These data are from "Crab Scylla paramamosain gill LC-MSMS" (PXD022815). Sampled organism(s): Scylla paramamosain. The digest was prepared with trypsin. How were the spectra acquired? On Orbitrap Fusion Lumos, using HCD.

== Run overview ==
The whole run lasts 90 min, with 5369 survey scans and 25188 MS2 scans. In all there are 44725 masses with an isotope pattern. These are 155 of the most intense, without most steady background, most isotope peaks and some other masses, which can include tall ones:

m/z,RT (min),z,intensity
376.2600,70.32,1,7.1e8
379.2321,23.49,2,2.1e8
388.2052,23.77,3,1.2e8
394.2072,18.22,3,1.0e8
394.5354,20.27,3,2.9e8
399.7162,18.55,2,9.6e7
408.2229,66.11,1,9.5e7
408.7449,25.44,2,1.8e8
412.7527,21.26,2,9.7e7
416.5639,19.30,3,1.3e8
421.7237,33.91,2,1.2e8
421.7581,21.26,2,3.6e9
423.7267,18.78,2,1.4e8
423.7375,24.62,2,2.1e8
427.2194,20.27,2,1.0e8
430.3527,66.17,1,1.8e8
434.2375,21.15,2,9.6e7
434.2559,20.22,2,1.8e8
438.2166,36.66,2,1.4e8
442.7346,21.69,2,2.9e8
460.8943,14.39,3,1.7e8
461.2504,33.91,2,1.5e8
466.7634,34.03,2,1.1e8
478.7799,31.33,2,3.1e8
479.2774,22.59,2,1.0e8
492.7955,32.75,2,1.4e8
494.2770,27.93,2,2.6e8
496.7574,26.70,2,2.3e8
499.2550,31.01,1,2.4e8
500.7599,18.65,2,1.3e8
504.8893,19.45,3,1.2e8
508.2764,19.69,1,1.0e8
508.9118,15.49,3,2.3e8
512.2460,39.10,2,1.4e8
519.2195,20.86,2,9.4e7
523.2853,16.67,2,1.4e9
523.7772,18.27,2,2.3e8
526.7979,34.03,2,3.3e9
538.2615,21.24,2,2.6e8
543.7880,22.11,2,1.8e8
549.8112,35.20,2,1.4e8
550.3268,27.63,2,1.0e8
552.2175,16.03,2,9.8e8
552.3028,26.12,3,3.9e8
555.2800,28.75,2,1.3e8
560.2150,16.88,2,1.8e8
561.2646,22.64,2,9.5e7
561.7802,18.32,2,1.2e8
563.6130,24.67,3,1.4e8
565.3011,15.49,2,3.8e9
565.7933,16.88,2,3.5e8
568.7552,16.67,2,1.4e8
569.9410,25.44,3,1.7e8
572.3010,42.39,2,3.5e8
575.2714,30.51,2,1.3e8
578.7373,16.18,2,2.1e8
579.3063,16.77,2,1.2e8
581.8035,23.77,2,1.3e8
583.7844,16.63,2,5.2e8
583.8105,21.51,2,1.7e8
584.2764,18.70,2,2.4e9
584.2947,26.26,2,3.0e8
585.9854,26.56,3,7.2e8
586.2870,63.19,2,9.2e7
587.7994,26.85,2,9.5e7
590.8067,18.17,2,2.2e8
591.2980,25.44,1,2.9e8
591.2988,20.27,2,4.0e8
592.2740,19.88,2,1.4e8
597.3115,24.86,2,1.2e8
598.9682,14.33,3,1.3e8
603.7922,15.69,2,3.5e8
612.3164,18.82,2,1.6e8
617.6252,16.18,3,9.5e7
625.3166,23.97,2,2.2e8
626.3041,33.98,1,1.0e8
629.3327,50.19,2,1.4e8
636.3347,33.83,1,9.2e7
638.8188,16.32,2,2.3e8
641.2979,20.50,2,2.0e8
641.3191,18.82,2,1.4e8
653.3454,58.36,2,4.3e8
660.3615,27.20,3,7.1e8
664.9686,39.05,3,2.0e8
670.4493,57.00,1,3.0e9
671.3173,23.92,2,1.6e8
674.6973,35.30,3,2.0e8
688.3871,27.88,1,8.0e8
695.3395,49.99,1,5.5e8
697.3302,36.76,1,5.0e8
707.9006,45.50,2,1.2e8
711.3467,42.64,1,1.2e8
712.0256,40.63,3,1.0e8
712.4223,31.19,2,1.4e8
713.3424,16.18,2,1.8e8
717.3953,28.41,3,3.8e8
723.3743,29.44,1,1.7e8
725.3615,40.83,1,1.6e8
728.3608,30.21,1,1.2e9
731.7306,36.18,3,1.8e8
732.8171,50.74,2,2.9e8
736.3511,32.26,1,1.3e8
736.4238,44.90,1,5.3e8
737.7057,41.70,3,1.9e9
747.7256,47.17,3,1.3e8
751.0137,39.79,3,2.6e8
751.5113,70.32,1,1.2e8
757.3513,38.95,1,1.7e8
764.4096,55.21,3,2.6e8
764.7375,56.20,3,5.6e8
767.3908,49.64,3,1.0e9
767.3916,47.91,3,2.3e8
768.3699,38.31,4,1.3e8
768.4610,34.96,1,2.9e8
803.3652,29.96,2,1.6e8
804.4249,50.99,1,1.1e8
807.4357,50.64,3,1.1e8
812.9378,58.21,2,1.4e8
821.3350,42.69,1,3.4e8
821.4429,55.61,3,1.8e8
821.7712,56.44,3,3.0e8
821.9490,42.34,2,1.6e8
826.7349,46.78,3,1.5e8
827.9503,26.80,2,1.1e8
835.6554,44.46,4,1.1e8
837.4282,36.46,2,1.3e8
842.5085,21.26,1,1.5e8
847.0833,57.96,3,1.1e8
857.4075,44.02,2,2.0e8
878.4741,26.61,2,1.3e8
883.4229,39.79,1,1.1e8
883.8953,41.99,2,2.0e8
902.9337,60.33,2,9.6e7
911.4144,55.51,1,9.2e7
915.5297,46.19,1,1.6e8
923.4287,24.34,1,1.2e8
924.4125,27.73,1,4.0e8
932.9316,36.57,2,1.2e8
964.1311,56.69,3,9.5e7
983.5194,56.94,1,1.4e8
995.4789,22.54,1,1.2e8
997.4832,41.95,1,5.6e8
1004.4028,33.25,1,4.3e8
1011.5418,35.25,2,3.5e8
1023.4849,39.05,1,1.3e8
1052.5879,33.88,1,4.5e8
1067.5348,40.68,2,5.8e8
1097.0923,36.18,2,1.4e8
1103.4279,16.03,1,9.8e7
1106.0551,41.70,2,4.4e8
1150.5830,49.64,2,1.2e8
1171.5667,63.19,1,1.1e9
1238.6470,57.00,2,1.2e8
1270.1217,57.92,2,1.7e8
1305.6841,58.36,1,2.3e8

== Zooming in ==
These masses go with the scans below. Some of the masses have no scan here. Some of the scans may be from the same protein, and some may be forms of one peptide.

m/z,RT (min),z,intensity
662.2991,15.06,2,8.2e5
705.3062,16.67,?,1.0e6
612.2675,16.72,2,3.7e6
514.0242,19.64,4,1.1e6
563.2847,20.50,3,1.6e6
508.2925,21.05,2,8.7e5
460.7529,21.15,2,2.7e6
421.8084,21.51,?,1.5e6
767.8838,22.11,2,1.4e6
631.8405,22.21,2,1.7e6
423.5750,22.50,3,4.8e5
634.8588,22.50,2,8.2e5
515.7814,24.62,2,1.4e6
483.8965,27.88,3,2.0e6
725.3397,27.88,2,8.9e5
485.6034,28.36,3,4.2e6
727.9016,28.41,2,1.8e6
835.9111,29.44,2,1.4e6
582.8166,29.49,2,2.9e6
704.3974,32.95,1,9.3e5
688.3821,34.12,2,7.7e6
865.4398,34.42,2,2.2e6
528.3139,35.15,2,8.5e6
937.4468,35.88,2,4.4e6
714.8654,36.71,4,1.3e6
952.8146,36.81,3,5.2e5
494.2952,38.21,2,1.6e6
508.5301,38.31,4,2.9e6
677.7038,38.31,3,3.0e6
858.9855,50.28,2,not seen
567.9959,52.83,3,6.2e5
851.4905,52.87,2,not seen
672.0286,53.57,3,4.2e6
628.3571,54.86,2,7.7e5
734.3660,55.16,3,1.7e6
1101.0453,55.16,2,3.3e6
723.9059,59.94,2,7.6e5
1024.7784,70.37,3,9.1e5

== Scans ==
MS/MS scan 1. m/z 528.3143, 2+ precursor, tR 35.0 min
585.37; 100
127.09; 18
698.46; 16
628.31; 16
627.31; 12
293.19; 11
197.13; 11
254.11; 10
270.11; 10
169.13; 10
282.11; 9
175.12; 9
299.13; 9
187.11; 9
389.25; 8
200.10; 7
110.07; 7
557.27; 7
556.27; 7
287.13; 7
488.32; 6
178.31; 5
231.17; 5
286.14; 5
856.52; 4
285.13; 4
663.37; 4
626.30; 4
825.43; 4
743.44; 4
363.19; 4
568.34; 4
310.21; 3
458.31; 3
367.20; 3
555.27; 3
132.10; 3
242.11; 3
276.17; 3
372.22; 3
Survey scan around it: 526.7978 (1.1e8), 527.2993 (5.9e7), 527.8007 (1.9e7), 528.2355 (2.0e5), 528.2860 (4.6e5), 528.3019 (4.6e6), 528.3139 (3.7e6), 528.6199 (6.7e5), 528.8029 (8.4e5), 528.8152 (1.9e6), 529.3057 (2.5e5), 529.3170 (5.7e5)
Sequence: AQLAVDAVLR
Probability correct: 60%
From: T-complex protein 1 subunit beta (O3P69_019306, A0AAW0SX82), if the peptide is right
Assigned peaks:
  175.12 y1
  200.10 b2
  856.52 y8
  743.44 y7
  458.31 y4
  367.20 b4-17
  372.22 y7(2+)

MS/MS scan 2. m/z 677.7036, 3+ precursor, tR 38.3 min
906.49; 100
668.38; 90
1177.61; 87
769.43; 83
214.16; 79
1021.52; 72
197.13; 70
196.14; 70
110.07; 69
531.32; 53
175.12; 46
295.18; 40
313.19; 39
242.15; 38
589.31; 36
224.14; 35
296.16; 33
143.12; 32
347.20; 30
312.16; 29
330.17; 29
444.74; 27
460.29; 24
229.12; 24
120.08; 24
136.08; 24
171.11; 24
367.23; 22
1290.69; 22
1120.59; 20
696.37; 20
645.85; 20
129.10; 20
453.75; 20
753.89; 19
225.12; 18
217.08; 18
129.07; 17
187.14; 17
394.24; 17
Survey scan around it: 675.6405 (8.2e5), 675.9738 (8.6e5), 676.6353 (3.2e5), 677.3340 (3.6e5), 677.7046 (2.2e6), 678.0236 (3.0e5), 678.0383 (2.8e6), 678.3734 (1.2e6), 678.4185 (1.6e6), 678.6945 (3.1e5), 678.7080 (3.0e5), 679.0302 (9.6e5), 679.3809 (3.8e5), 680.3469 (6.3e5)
Sequence: QLAVLDTLGVDHTHAITAR
Probability correct: 99%
From: Lipocalin/cytosolic fatty-acid binding domain-containing protein (O3P69_005042, A0AAW0UB58)
Assigned peaks:
  906.49 y8
  668.38 y6
  1177.61 y11
  769.43 y7
  214.16 a2
  1021.52 y9
  110.07 imm. H
  531.32 y5
  175.12 y1
  295.18 b3-18
  313.19 b3
  242.15 b2
  589.31 y11(2+)
  224.14 b2-18
  296.16 b3-17
  143.12 int(AV-28)
  347.20 y3
  312.16 int(LDT-18)
  330.17 int(LDT)
  444.74 y8-18(2+)
  460.29 y4
  229.12 int(LD)
  171.11 int(AV)
  1290.69 y12
  1120.59 y10
  696.37 y13(2+)
  645.85 y12(2+)
  453.75 y8(2+)
  753.89 y14(2+)
  225.12 b2-17
  217.08 int(DT)
  394.24 b4-18

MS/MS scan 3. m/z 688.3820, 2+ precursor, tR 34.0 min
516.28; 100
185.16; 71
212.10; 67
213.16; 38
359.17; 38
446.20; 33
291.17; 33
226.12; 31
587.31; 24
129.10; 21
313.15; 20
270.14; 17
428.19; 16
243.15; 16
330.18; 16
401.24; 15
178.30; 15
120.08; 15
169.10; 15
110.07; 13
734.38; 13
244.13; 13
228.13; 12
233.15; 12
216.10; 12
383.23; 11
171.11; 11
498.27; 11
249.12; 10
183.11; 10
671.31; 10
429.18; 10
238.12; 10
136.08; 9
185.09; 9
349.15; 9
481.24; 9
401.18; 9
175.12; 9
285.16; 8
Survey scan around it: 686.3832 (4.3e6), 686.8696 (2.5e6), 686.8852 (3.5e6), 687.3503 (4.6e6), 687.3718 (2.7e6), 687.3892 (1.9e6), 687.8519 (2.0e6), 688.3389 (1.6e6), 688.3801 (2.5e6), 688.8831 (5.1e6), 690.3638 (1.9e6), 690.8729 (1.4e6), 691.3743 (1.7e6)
Sequence: LVLNTTFAPQSGK
Probability correct: 90%
From: Voltage-dependent anion-selective channel protein 3 (O3P69_020226, A0AAW0TLF0)
Assigned peaks:
  516.28 y5
  185.16 a2
  213.16 b2
  291.17 y3
  587.31 y6
  129.10 y1-18
  313.15 int(PQS)
  120.08 imm. F
  734.38 y7
  498.27 y5-18
  285.16 y6-18(2+)

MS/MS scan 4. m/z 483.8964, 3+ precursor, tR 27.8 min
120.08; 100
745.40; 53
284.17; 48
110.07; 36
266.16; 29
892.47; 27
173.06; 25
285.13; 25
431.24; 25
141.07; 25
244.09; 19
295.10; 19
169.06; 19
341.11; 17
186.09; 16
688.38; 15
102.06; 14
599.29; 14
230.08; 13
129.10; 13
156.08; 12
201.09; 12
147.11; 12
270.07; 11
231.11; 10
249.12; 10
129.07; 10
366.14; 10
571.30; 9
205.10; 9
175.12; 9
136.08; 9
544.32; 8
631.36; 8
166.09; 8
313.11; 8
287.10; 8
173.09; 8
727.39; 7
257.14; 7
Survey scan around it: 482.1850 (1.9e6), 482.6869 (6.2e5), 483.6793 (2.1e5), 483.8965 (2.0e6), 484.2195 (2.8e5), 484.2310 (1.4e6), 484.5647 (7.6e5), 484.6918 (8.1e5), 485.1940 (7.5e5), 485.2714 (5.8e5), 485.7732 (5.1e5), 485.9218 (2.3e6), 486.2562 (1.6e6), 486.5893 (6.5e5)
Sequence: ANDGAEFGGSLFHK
Probability correct: 99%
From: Voltage-dependent anion-selective channel protein 3 (O3P69_020226, A0AAW0TLF0)
Assigned peaks:
  120.08 imm. F
  745.40 y7
  284.17 y2
  110.07 imm. H
  266.16 y2-18
  892.47 y8
  173.06 int(DG)
  285.13 int(FH)
  431.24 y3
  244.09 int(DGA)
  169.06 b2-17
  341.11 b4-17
  186.09 b2
  688.38 y6
  102.06 imm. E
  230.08 int(ND)
  129.10 y1-18
  201.09 int(AE)
  147.11 y1
  129.07 int(GA)
  205.10 int(FG)
  544.32 y4
  631.36 y5
  287.10 int(NDG)
  173.09 int(AE-28)
  727.39 y7-18
  257.14 int(FH-28)

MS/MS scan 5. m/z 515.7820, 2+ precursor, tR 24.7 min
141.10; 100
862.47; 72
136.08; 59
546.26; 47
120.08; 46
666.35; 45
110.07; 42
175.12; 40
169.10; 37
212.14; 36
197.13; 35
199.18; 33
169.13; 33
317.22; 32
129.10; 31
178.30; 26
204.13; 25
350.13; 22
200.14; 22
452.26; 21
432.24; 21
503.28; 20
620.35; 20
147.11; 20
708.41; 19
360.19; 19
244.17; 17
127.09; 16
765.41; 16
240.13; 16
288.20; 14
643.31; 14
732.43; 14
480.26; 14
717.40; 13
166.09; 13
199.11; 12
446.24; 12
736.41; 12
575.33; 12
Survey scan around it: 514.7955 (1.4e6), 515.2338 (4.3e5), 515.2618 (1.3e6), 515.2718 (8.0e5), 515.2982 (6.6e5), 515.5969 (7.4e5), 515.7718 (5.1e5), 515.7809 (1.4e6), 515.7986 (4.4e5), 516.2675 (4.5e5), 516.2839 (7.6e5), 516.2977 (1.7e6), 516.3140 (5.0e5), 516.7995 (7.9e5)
Sequence: APPVYADLGK
Probability correct: 99%
From: Voltage-dependent anion-selective channel protein 3 (O3P69_020226, A0AAW0TLF0)
Assigned peaks:
  141.10 a2
  862.47 y8
  136.08 imm. Y
  546.26 int(PVYAD)
  666.35 y6
  169.10 b2
  197.13 int(PV)
  169.13 int(PV-28)
  317.22 y3
  129.10 y1-18
  204.13 y2
  350.13 int(YAD)
  432.24 y4
  503.28 y5
  147.11 y1
  360.19 int(PVY)
  765.41 y7
  643.31 int(PPVYAD)
  480.26 y9(2+)

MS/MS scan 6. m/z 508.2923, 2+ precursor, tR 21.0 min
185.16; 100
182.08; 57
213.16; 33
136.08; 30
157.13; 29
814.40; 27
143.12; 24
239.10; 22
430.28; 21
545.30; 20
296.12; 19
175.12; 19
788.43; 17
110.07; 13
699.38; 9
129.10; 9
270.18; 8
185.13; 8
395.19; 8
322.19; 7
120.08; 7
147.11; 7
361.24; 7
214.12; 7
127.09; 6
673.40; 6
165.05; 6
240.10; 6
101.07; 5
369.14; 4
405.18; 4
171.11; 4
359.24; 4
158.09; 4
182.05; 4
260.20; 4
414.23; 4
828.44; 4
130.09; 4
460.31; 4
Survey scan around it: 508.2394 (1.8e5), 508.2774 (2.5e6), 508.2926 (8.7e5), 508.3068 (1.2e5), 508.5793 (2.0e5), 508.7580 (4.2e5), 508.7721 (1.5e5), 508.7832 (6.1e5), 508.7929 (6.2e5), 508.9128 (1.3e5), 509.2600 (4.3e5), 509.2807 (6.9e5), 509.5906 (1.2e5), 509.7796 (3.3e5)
Sequence: GIQQEVTLK
Probability correct: 90%
From: GOLD domain-containing protein (O3P69_002851, A0AAW0UNZ9)
Assigned peaks:
  143.12 a2
  129.10 y1-18
  147.11 y1
  361.24 y3
  101.07 imm. Q
  171.11 b2
  260.20 y2
  414.23 y7-18(2+)
  828.44 y7-17
  130.09 y1-17
  460.31 y4

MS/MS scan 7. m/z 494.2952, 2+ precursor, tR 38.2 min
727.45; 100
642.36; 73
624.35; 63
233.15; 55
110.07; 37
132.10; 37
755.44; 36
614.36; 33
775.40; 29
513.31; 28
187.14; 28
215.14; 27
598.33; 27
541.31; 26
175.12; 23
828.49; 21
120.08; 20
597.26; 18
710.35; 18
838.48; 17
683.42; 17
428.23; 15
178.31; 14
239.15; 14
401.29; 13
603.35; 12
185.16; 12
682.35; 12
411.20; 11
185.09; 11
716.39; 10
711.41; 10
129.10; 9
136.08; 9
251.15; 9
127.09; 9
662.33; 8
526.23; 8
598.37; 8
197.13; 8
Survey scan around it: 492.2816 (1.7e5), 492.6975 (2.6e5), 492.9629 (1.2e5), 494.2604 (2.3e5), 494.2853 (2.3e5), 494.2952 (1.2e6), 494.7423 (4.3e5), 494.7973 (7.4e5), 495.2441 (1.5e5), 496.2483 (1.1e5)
Sequence: VRDGITLTL
Probability correct: 99%
From: Voltage-dependent anion-selective channel protein 3 (O3P69_020226, A0AAW0TLF0)
Assigned peaks:
  727.45 a7
  642.36 b6
  624.35 b6-18
  233.15 y2
  132.10 y1
  755.44 b7
  614.36 a6
  513.31 a5
  215.14 y2-18
  541.31 b5
  838.48 b8-18
  428.23 b4
  239.15 b2-17
  411.20 b4-17

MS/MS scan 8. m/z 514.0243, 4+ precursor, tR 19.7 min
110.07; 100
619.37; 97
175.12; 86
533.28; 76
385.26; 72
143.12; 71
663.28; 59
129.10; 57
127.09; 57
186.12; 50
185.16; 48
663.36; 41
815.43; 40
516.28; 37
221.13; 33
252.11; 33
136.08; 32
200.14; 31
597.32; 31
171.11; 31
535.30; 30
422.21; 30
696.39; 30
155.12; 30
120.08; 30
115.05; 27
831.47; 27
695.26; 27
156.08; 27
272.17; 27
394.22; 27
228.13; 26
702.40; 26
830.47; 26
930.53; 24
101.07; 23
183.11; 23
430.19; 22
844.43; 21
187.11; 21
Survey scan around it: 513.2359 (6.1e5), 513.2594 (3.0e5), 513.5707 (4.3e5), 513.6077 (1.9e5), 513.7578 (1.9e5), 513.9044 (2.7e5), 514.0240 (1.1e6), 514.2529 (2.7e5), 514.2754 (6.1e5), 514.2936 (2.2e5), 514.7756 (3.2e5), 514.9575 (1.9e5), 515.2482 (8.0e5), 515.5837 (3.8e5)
Sequence: AVNHIQPSNVVQM[Oxidation]PHPLR
Probability correct: 90%
From: ER membrane protein complex subunit 7 beta-sandwich domain-containing protein (O3P69_000149, A0AAW0UW04)
Assigned peaks:
  110.07 imm. H
  619.37 y5
  175.12 y1
  385.26 y3
  143.12 a2
  663.36 b6
  171.11 b2
  535.30 b5
  422.21 b4
  831.47 y7-64 isotope
  394.22 a4
  702.40 y6-64
  830.47 y7-64
  101.07 imm. Q

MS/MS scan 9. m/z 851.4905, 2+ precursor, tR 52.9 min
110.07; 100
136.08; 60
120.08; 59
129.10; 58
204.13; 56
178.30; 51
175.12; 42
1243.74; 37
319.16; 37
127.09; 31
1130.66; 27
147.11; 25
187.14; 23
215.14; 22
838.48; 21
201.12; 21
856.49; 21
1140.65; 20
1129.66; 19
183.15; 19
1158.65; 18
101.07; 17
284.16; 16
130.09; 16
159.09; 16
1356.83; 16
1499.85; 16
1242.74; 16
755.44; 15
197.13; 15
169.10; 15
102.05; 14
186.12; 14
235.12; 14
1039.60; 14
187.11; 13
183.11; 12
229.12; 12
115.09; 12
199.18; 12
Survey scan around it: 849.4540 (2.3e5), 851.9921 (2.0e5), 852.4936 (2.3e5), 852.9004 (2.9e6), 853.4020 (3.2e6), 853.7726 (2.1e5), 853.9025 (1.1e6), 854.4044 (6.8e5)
Sequence: VRDGITLTLSTLIDGK
Probability correct: 90%
From: Voltage-dependent anion-selective channel protein 3 (O3P69_020226, A0AAW0TLF0)
Assigned peaks:
  129.10 y1-18
  204.13 y2
  319.16 y3
  147.11 y1
  838.48 b8-18
  856.49 b8
  130.09 y1-17
  755.44 b7
  186.12 y2-18
  187.11 y2-17

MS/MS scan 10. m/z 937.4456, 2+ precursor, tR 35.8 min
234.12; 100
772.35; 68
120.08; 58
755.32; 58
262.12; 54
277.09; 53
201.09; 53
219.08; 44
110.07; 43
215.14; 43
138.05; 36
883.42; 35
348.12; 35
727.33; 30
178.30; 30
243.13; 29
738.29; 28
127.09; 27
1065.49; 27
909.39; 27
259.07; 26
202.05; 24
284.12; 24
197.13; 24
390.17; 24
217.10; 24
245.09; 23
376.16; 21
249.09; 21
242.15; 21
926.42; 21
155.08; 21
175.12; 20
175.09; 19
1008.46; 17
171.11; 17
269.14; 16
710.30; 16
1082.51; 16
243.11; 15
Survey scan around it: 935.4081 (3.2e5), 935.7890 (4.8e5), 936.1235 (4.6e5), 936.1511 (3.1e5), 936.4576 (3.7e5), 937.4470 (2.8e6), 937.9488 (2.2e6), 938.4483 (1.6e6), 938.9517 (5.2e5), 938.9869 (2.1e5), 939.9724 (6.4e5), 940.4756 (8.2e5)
Sequence: NFNQGGHK[Carbamyl]VGLAM[Oxidation]ELEA
Probability correct: 40%
From: Voltage-dependent anion-selective channel protein 3 (O3P69_020226, A0AAW0TLF0), if the peptide is right
Assigned peaks:
  234.12 a2
  120.08 imm. F
  755.32 b7
  262.12 b2
  277.09 int(M[Oxidation]E)
  201.09 y2-18
  219.08 int(AM[Oxidation])
  110.07 imm. H
  215.14 int(EL-28)
  348.12 int(AM[Oxidation]E)
  727.33 a7
  243.13 int(EL)
  738.29 b7-17
  1065.49 b10-17
  909.39 b8-17
  259.07 int(M[Oxidation]E-18)
  390.17 int(M[Oxidation]EL)
  245.09 b2-17
  376.16 b3
  249.09 int(M[Oxidation]E-28)
  242.15 int(GLA)
  926.42 b8
  1008.46 b9-17
  171.11 int(GL)
  1082.51 b10
  243.11 int(NQ)

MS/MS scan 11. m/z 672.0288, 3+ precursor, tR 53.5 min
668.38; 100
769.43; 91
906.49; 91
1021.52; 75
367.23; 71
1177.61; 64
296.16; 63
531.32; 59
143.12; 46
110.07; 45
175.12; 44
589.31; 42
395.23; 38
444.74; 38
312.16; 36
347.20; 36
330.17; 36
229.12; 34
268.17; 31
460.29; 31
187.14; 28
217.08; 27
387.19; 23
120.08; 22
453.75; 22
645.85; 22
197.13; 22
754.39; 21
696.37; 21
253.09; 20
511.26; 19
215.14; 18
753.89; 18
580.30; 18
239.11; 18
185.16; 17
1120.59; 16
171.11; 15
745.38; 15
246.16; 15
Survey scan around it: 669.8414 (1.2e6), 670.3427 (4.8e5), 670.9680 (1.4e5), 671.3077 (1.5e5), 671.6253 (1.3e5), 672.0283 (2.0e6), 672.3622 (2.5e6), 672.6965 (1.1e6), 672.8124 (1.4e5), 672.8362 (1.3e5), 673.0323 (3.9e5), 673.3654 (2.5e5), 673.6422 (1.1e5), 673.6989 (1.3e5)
Relative to scan 2, the neutral mass is about 17.02 Da lighter. The peaks in common include scan 2's y8(2+), y9, y10, y11, y11(2+), y12(2+), y13(2+) and y14(2+). Shifted by that mass: scan 2's b3 to 296.16.
Sequence: [Gln->pyro-Glu]-QLAVLDTLGVDHTHAITAR
Probability correct: 99%
From: Lipocalin/cytosolic fatty-acid binding domain-containing protein (O3P69_005042, A0AAW0UB58)
Assigned peaks:
  668.38 y6
  769.43 y7
  906.49 y8
  1021.52 y9
  367.23 a4
  1177.61 y11
  296.16 b3
  531.32 y5
  143.12 int(AV-28)
  110.07 imm. H
  175.12 y1
  589.31 y11(2+)
  395.23 b4
  444.74 y8-18(2+)
  312.16 int(LDT-18)
  347.20 y3
  330.17 int(LDT)
  229.12 int(LD)
  268.17 a3
  460.29 y4
  187.14 int(TL-28)
  217.08 int(DT)
  387.19 int(DTLG)
  453.75 y8(2+)
  645.85 y12(2+)
  197.13 a2
  754.39 y14(2+) isotope
  696.37 y13(2+)
  253.09 int(DH)
  511.26 y9(2+)
  215.14 int(TL)
  753.89 y14(2+)
  580.30 y11-18(2+)
  239.11 int(HT)
  1120.59 y10
  171.11 int(AV)
  246.16 y2

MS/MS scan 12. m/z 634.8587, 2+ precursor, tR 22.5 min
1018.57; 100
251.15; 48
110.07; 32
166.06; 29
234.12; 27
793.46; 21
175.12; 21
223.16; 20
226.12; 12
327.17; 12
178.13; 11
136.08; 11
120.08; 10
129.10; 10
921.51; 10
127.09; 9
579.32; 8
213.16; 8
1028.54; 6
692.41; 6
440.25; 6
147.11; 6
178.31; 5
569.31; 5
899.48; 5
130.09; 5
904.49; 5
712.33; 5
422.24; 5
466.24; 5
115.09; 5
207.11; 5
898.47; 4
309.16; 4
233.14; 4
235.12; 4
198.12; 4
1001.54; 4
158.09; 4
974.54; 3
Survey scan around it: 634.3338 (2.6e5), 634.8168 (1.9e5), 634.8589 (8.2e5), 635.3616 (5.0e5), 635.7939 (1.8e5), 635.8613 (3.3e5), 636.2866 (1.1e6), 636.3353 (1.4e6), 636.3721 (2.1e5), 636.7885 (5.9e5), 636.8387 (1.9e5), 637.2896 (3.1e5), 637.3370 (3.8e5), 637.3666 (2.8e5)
Sequence: LHPQTIIAGYR
Probability correct: 99%
From: T-complex protein 1 subunit beta (O3P69_019306, A0AAW0SX82)
Assigned peaks:
  1018.57 y9
  251.15 b2
  110.07 imm. H
  793.46 y7
  175.12 y1
  223.16 a2
  226.12 int(PQ)
  327.17 int(PQT)
  136.08 imm. Y
  921.51 y8
  579.32 y5
  692.41 y6
  440.25 int(PQTI)
  569.31 y10-18(2+)
  904.49 y8-17
  466.24 y4
  309.16 int(PQT-18)
  233.14 b2-18
  235.12 int(HP)
  198.12 int(PQ-28)
  1001.54 y9-17
  158.09 y1-17

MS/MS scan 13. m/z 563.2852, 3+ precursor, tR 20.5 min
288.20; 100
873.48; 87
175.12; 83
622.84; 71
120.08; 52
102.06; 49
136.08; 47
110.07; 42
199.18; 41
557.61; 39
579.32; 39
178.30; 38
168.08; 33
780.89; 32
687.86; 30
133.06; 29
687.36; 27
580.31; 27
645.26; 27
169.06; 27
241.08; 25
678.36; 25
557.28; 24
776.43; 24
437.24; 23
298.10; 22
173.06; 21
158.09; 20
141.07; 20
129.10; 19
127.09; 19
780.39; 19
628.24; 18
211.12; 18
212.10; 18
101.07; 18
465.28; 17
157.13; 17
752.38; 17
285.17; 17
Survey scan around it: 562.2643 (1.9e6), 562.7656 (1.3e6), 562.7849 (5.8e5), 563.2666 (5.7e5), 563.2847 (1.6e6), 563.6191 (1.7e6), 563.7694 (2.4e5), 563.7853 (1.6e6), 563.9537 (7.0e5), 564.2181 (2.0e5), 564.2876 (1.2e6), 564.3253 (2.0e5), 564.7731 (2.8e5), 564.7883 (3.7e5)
Sequence: QGEESGARPPVYELR
Probability correct: 99%
From: NIPSNAP domain-containing protein (O3P69_004541, A0AAW0UCF5)
Assigned peaks:
  288.20 y2
  873.48 y7
  175.12 y1
  622.84 y11(2+)
  102.06 imm. E
  136.08 imm. Y
  557.61 parent-17(3+)
  579.32 y10(2+)
  168.08 b2-18
  780.89 y14(2+) isotope
  687.86 y12(2+) isotope
  687.36 y12(2+)
  580.31 y4
  169.06 b2-17
  678.36 y12-18(2+)
  557.28 parent-18(3+)
  776.43 y6
  437.24 y7(2+)
  298.10 b3-17
  158.09 a2
  780.39 y14(2+)
  101.07 a1
  285.17 int(GAR)

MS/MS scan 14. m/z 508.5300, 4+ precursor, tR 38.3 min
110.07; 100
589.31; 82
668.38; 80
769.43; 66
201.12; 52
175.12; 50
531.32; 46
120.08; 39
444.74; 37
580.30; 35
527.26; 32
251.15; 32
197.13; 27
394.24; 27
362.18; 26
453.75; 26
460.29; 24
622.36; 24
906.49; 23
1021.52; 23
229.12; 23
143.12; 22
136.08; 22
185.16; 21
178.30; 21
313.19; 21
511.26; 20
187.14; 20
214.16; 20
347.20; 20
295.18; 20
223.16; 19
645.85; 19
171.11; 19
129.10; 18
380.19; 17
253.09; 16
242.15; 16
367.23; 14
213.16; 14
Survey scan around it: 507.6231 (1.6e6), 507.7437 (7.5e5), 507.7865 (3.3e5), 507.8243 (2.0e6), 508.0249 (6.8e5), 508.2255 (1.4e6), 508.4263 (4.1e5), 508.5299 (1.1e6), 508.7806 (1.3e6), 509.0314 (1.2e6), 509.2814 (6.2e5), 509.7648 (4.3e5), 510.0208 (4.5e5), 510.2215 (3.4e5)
Same neutral mass as scan 2, in a different charge state and at about the same time. Recurring here: that scan's y5, y6, y7, y8, y8(2+), y9, y11(2+) and y12(2+).
Sequence: QLAVLDTLGVDHTHAITAR
Probability correct: 99%
From: Lipocalin/cytosolic fatty-acid binding domain-containing protein (O3P69_005042, A0AAW0UB58)
Assigned peaks:
  110.07 imm. H
  589.31 y11(2+)
  668.38 y6
  769.43 y7
  201.12 int(LD-28)
  175.12 y1
  531.32 y5
  444.74 y8-18(2+)
  580.30 y11-18(2+)
  394.24 b4-18
  453.75 y8(2+)
  460.29 y4
  622.36 b6-18
  906.49 y8
  1021.52 y9
  229.12 int(LD)
  143.12 int(AV-28)
  185.16 int(VL-28)
  313.19 b3
  511.26 y9(2+)
  214.16 a2
  347.20 y3
  295.18 b3-18
  645.85 y12(2+)
  171.11 int(AV)
  253.09 int(DH)
  242.15 b2
  213.16 int(VL)

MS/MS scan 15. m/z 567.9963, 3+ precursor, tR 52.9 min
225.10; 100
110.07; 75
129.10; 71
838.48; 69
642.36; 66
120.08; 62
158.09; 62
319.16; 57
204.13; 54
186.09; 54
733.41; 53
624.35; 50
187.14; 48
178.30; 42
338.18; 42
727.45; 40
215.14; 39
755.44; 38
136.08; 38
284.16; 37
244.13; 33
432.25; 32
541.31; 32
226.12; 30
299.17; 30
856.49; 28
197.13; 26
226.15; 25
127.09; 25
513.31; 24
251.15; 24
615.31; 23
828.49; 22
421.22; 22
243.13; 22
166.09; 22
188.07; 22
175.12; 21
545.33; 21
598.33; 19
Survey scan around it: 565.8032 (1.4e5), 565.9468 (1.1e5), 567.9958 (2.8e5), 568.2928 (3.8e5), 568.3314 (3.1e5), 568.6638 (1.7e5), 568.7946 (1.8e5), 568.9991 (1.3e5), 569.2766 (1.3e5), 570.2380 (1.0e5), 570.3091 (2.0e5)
Same neutral mass as scan 9, at another charge and at about the same time. Shared peaks include scan 9's b7, b8, y2 and y3.
Sequence: VRDGITLTLSTLIDGK
Probability correct: 99%
From: Voltage-dependent anion-selective channel protein 3 (O3P69_020226, A0AAW0TLF0)
Assigned peaks:
  129.10 y1-18
  838.48 b8-18
  642.36 b6
  120.08 b2-17(2+)
  319.16 y3
  204.13 y2
  733.41 y7
  624.35 b6-18
  727.45 a7
  755.44 b7
  432.25 y4
  541.31 b5
  856.49 b8
  513.31 a5
  828.49 a8
  545.33 y5

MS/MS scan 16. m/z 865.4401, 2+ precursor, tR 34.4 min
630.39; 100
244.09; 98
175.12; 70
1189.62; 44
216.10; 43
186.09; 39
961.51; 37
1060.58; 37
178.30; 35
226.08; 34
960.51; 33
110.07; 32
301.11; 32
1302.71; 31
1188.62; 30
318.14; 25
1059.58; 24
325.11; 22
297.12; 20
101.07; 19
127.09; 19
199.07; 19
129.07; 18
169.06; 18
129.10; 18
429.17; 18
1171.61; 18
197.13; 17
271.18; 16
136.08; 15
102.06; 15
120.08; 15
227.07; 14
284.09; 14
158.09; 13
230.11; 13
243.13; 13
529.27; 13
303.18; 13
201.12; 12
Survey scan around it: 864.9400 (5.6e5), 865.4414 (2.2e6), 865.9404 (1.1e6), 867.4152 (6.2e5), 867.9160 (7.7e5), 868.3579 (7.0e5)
Sequence: NEGQIEVTNDGATILR
Probability correct: 99%
From: T-complex protein 1 subunit beta (O3P69_019306, A0AAW0SX82)
Assigned peaks:
  630.39 y6
  244.09 b2
  175.12 y1
  1189.62 y11 isotope
  216.10 a2
  186.09 int(GQ)
  961.51 y9 isotope
  226.08 b2-18
  960.51 y9
  301.11 b3
  1188.62 y11
  1059.58 y10
  101.07 imm. Q
  129.07 int(GA)
  429.17 b4
  271.18 y2-17
  102.06 imm. E
  227.07 b2-17
  284.09 b3-17
  158.09 y1-17
  230.11 int(GAT)
  243.13 int(IE)
  201.12 int(VT)

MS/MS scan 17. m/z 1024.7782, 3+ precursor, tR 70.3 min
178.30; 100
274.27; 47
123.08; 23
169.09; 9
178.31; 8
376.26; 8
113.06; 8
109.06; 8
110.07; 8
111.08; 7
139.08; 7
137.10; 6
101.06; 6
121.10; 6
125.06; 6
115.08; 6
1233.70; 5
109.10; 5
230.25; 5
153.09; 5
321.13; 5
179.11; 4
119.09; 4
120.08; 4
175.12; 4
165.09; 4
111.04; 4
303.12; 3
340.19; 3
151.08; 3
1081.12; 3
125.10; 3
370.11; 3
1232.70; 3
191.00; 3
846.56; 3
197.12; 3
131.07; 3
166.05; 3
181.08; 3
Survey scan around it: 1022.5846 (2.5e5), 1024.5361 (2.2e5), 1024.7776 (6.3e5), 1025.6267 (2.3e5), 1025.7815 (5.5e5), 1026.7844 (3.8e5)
Sequence: no peptide assigned

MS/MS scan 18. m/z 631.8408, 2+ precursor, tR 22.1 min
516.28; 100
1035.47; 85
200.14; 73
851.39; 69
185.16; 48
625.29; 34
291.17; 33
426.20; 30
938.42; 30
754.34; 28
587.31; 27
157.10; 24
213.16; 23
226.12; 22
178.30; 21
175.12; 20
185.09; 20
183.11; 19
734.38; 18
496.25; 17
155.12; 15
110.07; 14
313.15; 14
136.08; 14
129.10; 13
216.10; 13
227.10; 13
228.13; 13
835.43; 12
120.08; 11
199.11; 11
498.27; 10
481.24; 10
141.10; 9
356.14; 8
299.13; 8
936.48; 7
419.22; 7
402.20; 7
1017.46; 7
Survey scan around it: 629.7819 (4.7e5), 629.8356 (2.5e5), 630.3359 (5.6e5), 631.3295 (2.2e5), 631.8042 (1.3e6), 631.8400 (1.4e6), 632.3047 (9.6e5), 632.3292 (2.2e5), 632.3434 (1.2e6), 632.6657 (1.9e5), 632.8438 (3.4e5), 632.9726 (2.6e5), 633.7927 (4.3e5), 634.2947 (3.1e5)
Relative to scan 3, this peptide measures about 113.08 Da lighter. The peaks in common include scan 3's y3, y5, y6 and y7.
Sequence: VLNTTFAPQSGK
Probability correct: 99%
From: Voltage-dependent anion-selective channel protein 3 (O3P69_020226, A0AAW0TLF0)
Assigned peaks:
  516.28 y5
  185.16 a2
  291.17 y3
  587.31 y6
  213.16 b2
  734.38 y7
  313.15 int(PQS)
  129.10 y1-18
  835.43 y8
  120.08 imm. F
  498.27 y5-18
  936.48 y9
  419.22 y4
  402.20 y4-17

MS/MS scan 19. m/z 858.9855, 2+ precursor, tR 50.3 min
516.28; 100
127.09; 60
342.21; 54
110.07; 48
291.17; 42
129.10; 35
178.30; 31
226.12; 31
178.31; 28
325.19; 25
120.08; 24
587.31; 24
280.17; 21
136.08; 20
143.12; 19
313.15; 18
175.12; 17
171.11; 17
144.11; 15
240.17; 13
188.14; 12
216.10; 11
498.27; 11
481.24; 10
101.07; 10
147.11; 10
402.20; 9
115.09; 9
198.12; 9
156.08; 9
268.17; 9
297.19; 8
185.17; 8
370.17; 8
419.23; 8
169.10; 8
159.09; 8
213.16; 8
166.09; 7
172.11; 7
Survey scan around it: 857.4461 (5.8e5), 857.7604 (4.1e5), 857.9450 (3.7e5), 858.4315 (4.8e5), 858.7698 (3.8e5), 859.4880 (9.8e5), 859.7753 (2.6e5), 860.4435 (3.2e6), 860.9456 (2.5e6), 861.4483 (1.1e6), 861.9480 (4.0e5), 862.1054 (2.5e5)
Sequence: GLK[Carbamyl]LVLNTTFAPQSGK
Probability correct: 40%
From: Voltage-dependent anion-selective channel protein 3 (O3P69_020226, A0AAW0TLF0), if the peptide is right
Assigned peaks:
  516.28 y5
  342.21 b3
  291.17 y3
  129.10 y1-18
  226.12 int(PQ)
  325.19 b3-17
  120.08 imm. F
  587.31 y6
  143.12 a2
  313.15 int(PQS)
  171.11 b2
  216.10 int(NT)
  498.27 y5-18
  101.07 imm. Q
  147.11 y1
  402.20 y4-17
  198.12 int(PQ-28)
  185.17 int(LV-28)
  370.17 int(PQSG)
  419.23 y4
  169.10 int(AP)
  213.16 int(LV)

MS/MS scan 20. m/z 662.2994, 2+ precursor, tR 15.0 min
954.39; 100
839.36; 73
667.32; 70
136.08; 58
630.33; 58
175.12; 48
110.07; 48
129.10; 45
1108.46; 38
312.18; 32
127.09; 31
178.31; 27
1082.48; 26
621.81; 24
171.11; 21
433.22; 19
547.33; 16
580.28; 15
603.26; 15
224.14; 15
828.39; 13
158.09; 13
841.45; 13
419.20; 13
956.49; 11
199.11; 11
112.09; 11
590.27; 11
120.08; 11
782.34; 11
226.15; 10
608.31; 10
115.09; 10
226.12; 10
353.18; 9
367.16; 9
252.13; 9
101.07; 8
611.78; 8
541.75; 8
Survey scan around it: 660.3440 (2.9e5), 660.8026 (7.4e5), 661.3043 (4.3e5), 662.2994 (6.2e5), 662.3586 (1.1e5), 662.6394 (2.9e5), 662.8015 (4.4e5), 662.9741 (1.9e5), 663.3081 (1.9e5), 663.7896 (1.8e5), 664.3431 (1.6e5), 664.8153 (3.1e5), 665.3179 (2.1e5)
Sequence: [Carbamyl]-TPKDGDSFGSGGR
Probability correct: 75%
Next best: TPK[Carbamyl]DGDSFGSGGR - 5%
Same sequence; the site is what is uncertain.
From: RanBP2-type domain-containing protein (O3P69_004915, A0AAW0UFL2)
Assigned peaks, taking the likeliest candidate:
  954.39 y10
  839.36 y9
  667.32 y7
  175.12 y1
  1082.48 y11
  433.22 y5
  580.28 y6
  158.09 y1-17
  112.09 imm. R-17
  590.27 y12(2+)
  120.08 imm. F
  782.34 y8
  226.15 int(PK)
  353.18 b3-17
  541.75 y11(2+)

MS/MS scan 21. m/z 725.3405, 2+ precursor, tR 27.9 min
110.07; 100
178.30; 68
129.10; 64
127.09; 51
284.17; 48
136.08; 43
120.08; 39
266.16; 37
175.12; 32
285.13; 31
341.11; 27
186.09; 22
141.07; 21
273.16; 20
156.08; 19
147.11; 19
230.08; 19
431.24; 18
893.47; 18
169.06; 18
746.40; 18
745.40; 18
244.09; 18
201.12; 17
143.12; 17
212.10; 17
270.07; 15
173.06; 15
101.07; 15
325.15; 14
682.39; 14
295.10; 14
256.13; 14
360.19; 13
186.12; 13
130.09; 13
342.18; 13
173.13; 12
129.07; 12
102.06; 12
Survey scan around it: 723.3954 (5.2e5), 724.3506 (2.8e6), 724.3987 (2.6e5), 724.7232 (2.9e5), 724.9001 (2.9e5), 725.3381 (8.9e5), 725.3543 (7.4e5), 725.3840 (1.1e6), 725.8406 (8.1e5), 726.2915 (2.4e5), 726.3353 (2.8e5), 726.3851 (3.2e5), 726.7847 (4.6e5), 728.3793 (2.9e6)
The same neutral mass as scan 4, in a different charge state and at about the same time. Recurring here: that scan's b2, y1, y2, y3 and y7.
Sequence: ANDGAEFGGSLFHK
Probability correct: 85%
From: Voltage-dependent anion-selective channel protein 3 (O3P69_020226, A0AAW0TLF0)
Assigned peaks:
  110.07 imm. H
  129.10 y1-18
  284.17 y2
  120.08 imm. F
  266.16 y2-18
  341.11 b4-17
  186.09 b2
  147.11 y1
  431.24 y3
  169.06 b2-17
  745.40 y7
  244.09 int(DGA)
  130.09 y1-17
  102.06 imm. E

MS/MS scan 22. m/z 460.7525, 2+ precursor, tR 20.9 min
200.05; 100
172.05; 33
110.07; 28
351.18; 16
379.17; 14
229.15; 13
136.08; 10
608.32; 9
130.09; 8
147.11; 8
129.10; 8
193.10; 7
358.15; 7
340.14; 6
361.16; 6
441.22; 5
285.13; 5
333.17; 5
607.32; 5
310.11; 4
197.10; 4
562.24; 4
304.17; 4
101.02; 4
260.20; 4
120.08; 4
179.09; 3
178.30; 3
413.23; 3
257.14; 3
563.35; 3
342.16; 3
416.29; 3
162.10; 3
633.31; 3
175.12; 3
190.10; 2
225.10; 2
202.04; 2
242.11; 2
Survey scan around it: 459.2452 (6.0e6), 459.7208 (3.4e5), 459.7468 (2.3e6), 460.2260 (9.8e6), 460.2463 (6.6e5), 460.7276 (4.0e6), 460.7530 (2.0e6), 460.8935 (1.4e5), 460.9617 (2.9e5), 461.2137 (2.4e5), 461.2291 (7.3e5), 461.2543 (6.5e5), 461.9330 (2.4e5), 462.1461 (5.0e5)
Sequence: GYHFGVLK
Probability correct: 99%
From: Voltage-dependent anion-selective channel protein 3 (O3P69_020226, A0AAW0TLF0)
Assigned peaks:
  110.07 imm. H
  136.08 imm. Y
  130.09 y1-17
  147.11 y1
  129.10 y1-18
  193.10 a2
  358.15 b3
  340.14 b3-18
  441.22 int(HFGV)
  562.24 b5
  304.17 int(FGV)
  260.20 y2
  120.08 imm. F
  563.35 y5
  342.16 int(HFG)
  416.29 y4

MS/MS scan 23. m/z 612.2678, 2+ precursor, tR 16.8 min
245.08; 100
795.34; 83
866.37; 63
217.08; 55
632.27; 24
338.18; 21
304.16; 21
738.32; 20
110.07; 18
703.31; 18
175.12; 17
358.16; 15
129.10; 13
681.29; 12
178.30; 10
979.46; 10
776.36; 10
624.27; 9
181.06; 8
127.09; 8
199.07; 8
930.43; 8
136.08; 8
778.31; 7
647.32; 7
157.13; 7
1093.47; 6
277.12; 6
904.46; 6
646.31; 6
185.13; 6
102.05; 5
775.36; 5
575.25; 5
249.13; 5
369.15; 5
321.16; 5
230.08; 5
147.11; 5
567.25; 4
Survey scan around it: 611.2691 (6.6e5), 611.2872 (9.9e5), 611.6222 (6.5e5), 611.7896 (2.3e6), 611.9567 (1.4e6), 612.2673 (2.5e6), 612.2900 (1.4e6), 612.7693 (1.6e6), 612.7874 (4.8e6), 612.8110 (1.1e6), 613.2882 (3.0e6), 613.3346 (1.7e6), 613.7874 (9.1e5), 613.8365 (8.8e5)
Sequence: DELAGGGGGGDRY
Probability correct: 99%
From: RanBP2-type domain-containing protein (O3P69_004915, A0AAW0UFL2)
Assigned peaks:
  245.08 b2
  795.34 y9
  866.37 y10
  217.08 a2
  338.18 y2
  738.32 y8
  358.16 b3
  681.29 y7
  979.46 y11
  624.27 y6
  136.08 imm. Y
  778.31 y9-17
  157.13 int(LA-28)
  185.13 int(LA)
  102.05 imm. E
  321.16 y2-17
  230.08 int(GGD)
  567.25 y5

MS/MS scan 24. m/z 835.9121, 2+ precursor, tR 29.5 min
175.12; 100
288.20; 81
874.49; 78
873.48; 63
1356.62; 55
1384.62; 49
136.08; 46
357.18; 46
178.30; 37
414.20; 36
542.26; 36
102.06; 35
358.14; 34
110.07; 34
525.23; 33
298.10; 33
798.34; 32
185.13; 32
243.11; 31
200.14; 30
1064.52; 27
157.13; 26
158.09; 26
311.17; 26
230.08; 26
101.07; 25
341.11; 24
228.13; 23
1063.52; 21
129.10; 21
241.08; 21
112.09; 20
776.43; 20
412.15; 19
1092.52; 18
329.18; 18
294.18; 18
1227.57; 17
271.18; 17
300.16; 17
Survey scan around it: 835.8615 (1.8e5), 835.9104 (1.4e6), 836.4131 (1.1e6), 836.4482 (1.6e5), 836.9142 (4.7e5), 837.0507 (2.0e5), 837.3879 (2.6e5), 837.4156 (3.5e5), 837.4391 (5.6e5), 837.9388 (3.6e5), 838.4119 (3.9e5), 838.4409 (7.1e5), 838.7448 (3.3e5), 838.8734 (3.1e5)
Relative to scan 13, the neutral mass is about 17.02 Da lighter. Recurring here: scan 13's y1, y2, y6 and y7.
Sequence: [Gln->pyro-Glu]-QGEESGARPPVYELR
Probability correct: 90%
From: NIPSNAP domain-containing protein (O3P69_004541, A0AAW0UCF5)
Assigned peaks:
  175.12 y1
  288.20 y2
  873.48 y7
  136.08 imm. Y
  102.06 imm. E
  298.10 b3
  798.34 b8
  158.09 y1-17
  101.07 imm. Q
  112.09 imm. R-17
  776.43 y6
  294.18 int(PPV)
  271.18 y2-17

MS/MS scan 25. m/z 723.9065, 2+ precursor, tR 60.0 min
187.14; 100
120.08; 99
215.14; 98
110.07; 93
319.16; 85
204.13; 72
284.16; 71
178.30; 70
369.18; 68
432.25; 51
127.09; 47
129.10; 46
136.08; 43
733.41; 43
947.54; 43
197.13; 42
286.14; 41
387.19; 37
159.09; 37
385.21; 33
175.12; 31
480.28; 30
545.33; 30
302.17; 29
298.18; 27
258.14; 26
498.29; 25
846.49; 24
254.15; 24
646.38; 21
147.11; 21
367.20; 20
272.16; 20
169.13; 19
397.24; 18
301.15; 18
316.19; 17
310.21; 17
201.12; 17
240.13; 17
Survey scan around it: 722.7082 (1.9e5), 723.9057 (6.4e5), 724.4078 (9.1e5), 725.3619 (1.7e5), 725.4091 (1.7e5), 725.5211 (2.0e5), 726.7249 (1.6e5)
Relative to scan 9, the neutral mass is about 255.17 Da lighter. Shared peaks include that scan's y1, y2 and y3.
Sequence: DGITLTLSTLIDGK
Probability correct: 99%
From: Voltage-dependent anion-selective channel protein 3 (O3P69_020226, A0AAW0TLF0)
Assigned peaks:
  319.16 y3
  204.13 y2
  284.16 int(TLS-18)
  369.18 b4-18
  432.25 y4
  129.10 y1-18
  733.41 y7
  947.54 y9
  286.14 b3
  387.19 b4
  545.33 y5
  302.17 int(TLS)
  298.18 int(TLT-18)
  258.14 a3
  846.49 y8
  254.15 int(GIT-18)
  646.38 y6
  147.11 y1
  272.16 int(GIT)
  301.15 y3-18
  316.19 int(TLT)

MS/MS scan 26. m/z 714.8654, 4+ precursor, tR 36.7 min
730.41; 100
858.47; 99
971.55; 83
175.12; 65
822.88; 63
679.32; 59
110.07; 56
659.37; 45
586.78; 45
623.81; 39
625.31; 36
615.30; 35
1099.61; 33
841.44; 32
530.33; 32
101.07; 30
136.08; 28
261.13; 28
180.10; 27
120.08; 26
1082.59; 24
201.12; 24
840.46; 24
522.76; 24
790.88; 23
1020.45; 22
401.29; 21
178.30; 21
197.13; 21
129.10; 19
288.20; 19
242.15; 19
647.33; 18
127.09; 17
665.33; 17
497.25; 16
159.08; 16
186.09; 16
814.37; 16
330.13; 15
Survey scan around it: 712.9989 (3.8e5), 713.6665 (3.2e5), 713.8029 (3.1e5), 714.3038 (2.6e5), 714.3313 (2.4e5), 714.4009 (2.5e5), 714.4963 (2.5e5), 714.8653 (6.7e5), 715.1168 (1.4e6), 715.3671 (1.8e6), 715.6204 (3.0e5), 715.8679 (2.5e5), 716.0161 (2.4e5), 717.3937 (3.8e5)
Sequence: IM[Oxidation]VHQPHGGAQGQATDIQIQAEEILR
Probability correct: 99%
From: ATP-dependent Clp protease proteolytic subunit (O3P69_003004, A0AAW0UK04)
Assigned peaks:
  730.41 y6
  858.47 y7
  971.55 y8
  175.12 y1
  822.88 b16(2+)
  679.32 b13(2+)
  110.07 imm. H
  659.37 y5
  586.78 b11(2+)
  625.31 b5
  615.30 b12(2+)
  1099.61 y9
  841.44 y7-17
  530.33 y4
  101.07 imm. Q
  261.13 b2
  1082.59 y9-17
  840.46 y7-18
  522.76 b10(2+)
  401.29 y3
  197.13 b2-64
  288.20 y2
  242.15 int(IQ)
  497.25 b4
  186.09 int(QG)
  814.37 b16-17(2+)
  330.13 int(AEE)

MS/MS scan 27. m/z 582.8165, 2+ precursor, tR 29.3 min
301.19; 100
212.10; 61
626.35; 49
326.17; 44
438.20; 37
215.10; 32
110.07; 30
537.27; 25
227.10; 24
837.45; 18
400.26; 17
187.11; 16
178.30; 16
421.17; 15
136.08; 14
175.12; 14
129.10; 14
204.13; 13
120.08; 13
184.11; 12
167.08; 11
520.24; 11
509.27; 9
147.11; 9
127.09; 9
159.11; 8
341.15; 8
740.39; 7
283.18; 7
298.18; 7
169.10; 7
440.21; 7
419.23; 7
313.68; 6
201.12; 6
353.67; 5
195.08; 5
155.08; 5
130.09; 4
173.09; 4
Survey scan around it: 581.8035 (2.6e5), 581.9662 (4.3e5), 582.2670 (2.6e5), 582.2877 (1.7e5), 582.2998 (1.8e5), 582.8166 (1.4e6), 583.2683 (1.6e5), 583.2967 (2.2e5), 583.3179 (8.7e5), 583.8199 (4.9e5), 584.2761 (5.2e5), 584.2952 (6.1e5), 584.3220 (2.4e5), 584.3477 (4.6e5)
Sequence: VDIPNPEVPGK
Probability correct: 99%
From: Lipocalin/cytosolic fatty-acid binding domain-containing protein (O3P69_005042, A0AAW0UB58)
Assigned peaks:
  301.19 y3
  626.35 y6
  326.17 int(DIP)
  438.20 int(PNPE)
  215.10 b2
  537.27 int(PNPEV)
  837.45 y8
  400.26 y4
  187.11 a2
  129.10 y1-18
  204.13 y2
  147.11 y1
  341.15 int(NPE)
  740.39 y7
  283.18 y3-18
  440.21 int(DIPN)
  419.23 y8(2+)
  313.68 y6(2+)
  130.09 y1-17

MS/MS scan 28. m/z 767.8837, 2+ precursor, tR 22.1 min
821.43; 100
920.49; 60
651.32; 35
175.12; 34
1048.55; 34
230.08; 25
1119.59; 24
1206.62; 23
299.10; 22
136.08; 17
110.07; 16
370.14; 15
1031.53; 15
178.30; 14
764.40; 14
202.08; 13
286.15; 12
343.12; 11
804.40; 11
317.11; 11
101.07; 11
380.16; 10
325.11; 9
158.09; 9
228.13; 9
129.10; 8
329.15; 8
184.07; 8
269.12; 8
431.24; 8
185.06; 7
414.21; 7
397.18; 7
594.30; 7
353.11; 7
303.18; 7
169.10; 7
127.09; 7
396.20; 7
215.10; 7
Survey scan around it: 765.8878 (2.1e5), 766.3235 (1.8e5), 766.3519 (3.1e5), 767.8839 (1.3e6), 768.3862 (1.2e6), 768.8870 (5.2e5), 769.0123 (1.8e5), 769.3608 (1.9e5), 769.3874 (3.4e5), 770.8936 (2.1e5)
Sequence: VN[Deamidated]NSAQVGLGYQQR
Probability correct: 95%
From: Voltage-dependent anion-selective channel protein 3 (O3P69_020226, A0AAW0TLF0)
Assigned peaks:
  821.43 y7
  920.49 y8
  651.32 y5
  175.12 y1
  1048.55 y9
  230.08 int(N[Deamidated]N)
  1119.59 y10
  1206.62 y11
  299.10 int(N[Deamidated]NS-18)
  136.08 imm. Y
  1031.53 y9-17
  764.40 y6
  202.08 int(NS)
  286.15 y2-17
  804.40 y7-17
  317.11 int(N[Deamidated]NS)
  101.07 imm. Q
  158.09 y1-17
  228.13 int(QV)
  329.15 b3
  184.07 int(NS-18)
  431.24 y3
  414.21 y3-17
  594.30 y4
  303.18 y2
  215.10 b2

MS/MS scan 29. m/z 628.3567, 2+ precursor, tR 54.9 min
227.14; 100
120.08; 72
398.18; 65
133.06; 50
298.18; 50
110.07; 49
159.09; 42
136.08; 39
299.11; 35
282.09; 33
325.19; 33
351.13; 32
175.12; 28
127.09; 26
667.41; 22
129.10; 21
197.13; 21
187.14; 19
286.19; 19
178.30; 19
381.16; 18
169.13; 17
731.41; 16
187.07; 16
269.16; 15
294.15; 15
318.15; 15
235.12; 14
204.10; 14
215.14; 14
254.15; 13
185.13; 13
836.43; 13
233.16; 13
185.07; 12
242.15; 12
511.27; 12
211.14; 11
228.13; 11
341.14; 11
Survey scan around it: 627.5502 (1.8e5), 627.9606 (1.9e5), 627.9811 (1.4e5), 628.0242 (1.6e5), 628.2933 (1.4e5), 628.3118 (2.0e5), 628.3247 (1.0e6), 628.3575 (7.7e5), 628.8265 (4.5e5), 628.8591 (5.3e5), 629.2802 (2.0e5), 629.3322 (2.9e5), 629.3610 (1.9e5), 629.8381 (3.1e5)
Sequence: [Acetyl]-ALALNPVQIM[Oxidation]K
Probability correct: 90%
From: T-complex protein 1 subunit beta (O3P69_019306, A0AAW0SX82)
Assigned peaks:
  227.14 b2
  298.18 b3
  667.41 y6-64
  129.10 y1-18
  731.41 y6
  294.15 y2

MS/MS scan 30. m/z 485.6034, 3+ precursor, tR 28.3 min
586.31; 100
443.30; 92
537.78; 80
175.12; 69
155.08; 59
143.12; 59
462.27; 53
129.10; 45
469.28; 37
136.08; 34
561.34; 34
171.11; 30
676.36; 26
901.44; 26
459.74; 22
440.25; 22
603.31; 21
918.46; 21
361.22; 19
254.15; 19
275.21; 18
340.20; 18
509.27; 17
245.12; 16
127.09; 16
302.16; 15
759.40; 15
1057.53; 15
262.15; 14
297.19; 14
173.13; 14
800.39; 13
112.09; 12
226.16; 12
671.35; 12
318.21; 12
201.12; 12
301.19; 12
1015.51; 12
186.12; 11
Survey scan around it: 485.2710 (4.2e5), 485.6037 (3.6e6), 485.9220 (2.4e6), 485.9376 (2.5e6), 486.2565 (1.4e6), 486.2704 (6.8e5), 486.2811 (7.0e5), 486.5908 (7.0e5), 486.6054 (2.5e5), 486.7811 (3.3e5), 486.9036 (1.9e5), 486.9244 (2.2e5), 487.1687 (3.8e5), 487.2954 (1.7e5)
Sequence: GLLPGVTEEEVRR
Probability correct: 99%
From: Lipocalin/cytosolic fatty-acid binding domain-containing protein (O3P69_005042, A0AAW0UB58)
Assigned peaks:
  586.31 y10(2+)
  537.78 y9(2+)
  175.12 y1
  155.08 int(PG)
  143.12 a2
  171.11 b2
  901.44 y7-17
  459.74 y7(2+)
  918.46 y7
  254.15 int(PGV)
  509.27 y8(2+)
  127.09 int(PG-28)
  1057.53 y9-17
  173.13 int(VT-28)
  800.39 y6-17
  112.09 imm. R-17
  671.35 y5-17
  201.12 int(VT)

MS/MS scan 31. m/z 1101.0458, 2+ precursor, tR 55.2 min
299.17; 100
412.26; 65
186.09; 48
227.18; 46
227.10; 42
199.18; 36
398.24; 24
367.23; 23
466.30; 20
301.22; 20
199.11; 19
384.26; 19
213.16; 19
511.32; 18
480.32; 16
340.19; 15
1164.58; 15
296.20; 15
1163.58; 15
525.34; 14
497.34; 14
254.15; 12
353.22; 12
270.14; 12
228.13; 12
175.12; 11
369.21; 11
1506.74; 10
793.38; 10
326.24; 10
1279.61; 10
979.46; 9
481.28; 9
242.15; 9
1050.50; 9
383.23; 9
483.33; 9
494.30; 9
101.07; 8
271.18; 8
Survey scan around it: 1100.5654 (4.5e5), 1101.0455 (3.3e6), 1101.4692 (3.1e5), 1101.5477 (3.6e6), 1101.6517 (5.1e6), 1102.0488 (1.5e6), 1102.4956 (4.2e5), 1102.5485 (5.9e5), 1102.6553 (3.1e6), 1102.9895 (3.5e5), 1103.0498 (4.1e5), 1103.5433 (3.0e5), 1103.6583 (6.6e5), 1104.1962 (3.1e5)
Sequence: INPELEGAVDLAWSAGSNTTR
Probability correct: 90%
From: Voltage-dependent anion-selective channel protein 3 (O3P69_020226, A0AAW0TLF0)
Assigned peaks:
  1164.58 y11 isotope
  1163.58 y11
  228.13 b2
  175.12 y1
  793.38 y8
  979.46 y9
  1050.50 y10

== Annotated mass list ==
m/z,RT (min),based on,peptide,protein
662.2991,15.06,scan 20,[Carbamyl]-TPKDGDSFGSGGR (site uncertain),RanBP2-type domain-containing protein (A0AAW0UFL2)
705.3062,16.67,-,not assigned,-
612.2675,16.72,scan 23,DELAGGGGGGDRY,RanBP2-type domain-containing protein (A0AAW0UFL2)
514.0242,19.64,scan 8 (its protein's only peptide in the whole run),AVNHIQPSNVVQM[Oxidation]PHPLR,ER membrane protein complex subunit 7 beta-sandwich domain-containing protein (A0AAW0UW04) (rests on one peptide)
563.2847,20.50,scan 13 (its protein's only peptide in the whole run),QGEESGARPPVYELR,NIPSNAP domain-containing protein (A0AAW0UCF5) (rests on one peptide)
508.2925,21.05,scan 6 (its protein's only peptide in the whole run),GIQQEVTLK,GOLD domain-containing protein (A0AAW0UNZ9) (rests on one peptide)
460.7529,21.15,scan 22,GYHFGVLK,Voltage-dependent anion-selective channel protein 3 (A0AAW0TLF0)
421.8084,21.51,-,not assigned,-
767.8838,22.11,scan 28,VN[Deamidated]NSAQVGLGYQQR,Voltage-dependent anion-selective channel protein 3 (A0AAW0TLF0)
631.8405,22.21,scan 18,VLNTTFAPQSGK,Voltage-dependent anion-selective channel protein 3 (A0AAW0TLF0)
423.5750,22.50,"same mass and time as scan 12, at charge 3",LHPQTIIAGYR,T-complex protein 1 subunit beta (A0AAW0SX82)
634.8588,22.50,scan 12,LHPQTIIAGYR,T-complex protein 1 subunit beta (A0AAW0SX82)
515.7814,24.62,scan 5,APPVYADLGK,Voltage-dependent anion-selective channel protein 3 (A0AAW0TLF0)
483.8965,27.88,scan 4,ANDGAEFGGSLFHK,Voltage-dependent anion-selective channel protein 3 (A0AAW0TLF0)
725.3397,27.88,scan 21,ANDGAEFGGSLFHK,Voltage-dependent anion-selective channel protein 3 (A0AAW0TLF0)
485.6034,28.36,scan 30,GLLPGVTEEEVRR,Lipocalin/cytosolic fatty-acid binding domain-containing protein (A0AAW0UB58)
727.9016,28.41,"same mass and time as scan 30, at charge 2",GLLPGVTEEEVRR,Lipocalin/cytosolic fatty-acid binding domain-containing protein (A0AAW0UB58)
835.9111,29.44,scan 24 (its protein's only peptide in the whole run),[Gln->pyro-Glu]-QGEESGARPPVYELR,NIPSNAP domain-containing protein (A0AAW0UCF5) (rests on one peptide)
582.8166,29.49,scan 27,VDIPNPEVPGK,Lipocalin/cytosolic fatty-acid binding domain-containing protein (A0AAW0UB58)
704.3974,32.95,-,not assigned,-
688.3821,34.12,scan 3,LVLNTTFAPQSGK,Voltage-dependent anion-selective channel protein 3 (A0AAW0TLF0)
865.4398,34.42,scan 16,NEGQIEVTNDGATILR,T-complex protein 1 subunit beta (A0AAW0SX82)
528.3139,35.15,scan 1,AQLAVDAVLR (uncertain),"T-complex protein 1 subunit beta (A0AAW0SX82), if the peptide is right"
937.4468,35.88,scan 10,NFNQGGHK[Carbamyl]VGLAM[Oxidation]ELEA (only a guess),"Voltage-dependent anion-selective channel protein 3 (A0AAW0TLF0), if the peptide is right"
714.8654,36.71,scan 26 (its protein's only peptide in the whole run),IM[Oxidation]VHQPHGGAQGQATDIQIQAEEILR,ATP-dependent Clp protease proteolytic subunit (A0AAW0UK04) (rests on one peptide)
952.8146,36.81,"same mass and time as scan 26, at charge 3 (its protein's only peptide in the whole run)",IM[Oxidation]VHQPHGGAQGQATDIQIQAEEILR,ATP-dependent Clp protease proteolytic subunit (A0AAW0UK04) (rests on one peptide)
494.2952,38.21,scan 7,VRDGITLTL,Voltage-dependent anion-selective channel protein 3 (A0AAW0TLF0)
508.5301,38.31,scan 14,QLAVLDTLGVDHTHAITAR,Lipocalin/cytosolic fatty-acid binding domain-containing protein (A0AAW0UB58)
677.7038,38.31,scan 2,QLAVLDTLGVDHTHAITAR,Lipocalin/cytosolic fatty-acid binding domain-containing protein (A0AAW0UB58)
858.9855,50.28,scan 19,GLK[Carbamyl]LVLNTTFAPQSGK (only a guess),"Voltage-dependent anion-selective channel protein 3 (A0AAW0TLF0), if the peptide is right"
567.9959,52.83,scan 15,VRDGITLTLSTLIDGK,Voltage-dependent anion-selective channel protein 3 (A0AAW0TLF0)
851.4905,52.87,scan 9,VRDGITLTLSTLIDGK,Voltage-dependent anion-selective channel protein 3 (A0AAW0TLF0)
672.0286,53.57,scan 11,[Gln->pyro-Glu]-QLAVLDTLGVDHTHAITAR,Lipocalin/cytosolic fatty-acid binding domain-containing protein (A0AAW0UB58)
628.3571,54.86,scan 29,[Acetyl]-ALALNPVQIM[Oxidation]K,T-complex protein 1 subunit beta (A0AAW0SX82)
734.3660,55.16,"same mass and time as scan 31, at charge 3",INPELEGAVDLAWSAGSNTTR,Voltage-dependent anion-selective channel protein 3 (A0AAW0TLF0)
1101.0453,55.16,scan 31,INPELEGAVDLAWSAGSNTTR,Voltage-dependent anion-selective channel protein 3 (A0AAW0TLF0)
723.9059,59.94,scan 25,DGITLTLSTLIDGK,Voltage-dependent anion-selective channel protein 3 (A0AAW0TLF0)
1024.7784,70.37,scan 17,not assigned,-

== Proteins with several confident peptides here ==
- Scans 2, 11, 14, 27 and 30: 3 peptides of Lipocalin/cytosolic fatty-acid binding domain-containing protein (O3P69_005042, A0AAW0UB58). These scans cover residues 96-125 and 222-234 of its 281 residues.
- Scans 3, 4, 5, 7, 9, 15, 18, 21, 22, 25, 28 and 31: 10 peptides of Voltage-dependent anion-selective channel protein 3 (O3P69_020226, A0AAW0TLF0). These scans cover residues 2-11, 20-27, 96-108, 183-217 and 236-265 of its 282 residues. Scans 10 and 19 may belong here too.
- Scans 12, 16 and 29: 3 peptides of T-complex protein 1 subunit beta (O3P69_019306, A0AAW0SX82). These scans cover residues 2-12, 45-60 and 109-119 of its 523 residues. Scan 1 may belong here too.
- Scans 20 and 23: 2 peptides of RanBP2-type domain-containing protein (O3P69_004915, A0AAW0UFL2). These scans cover residues 124-136 and 177-189 of its 285 residues.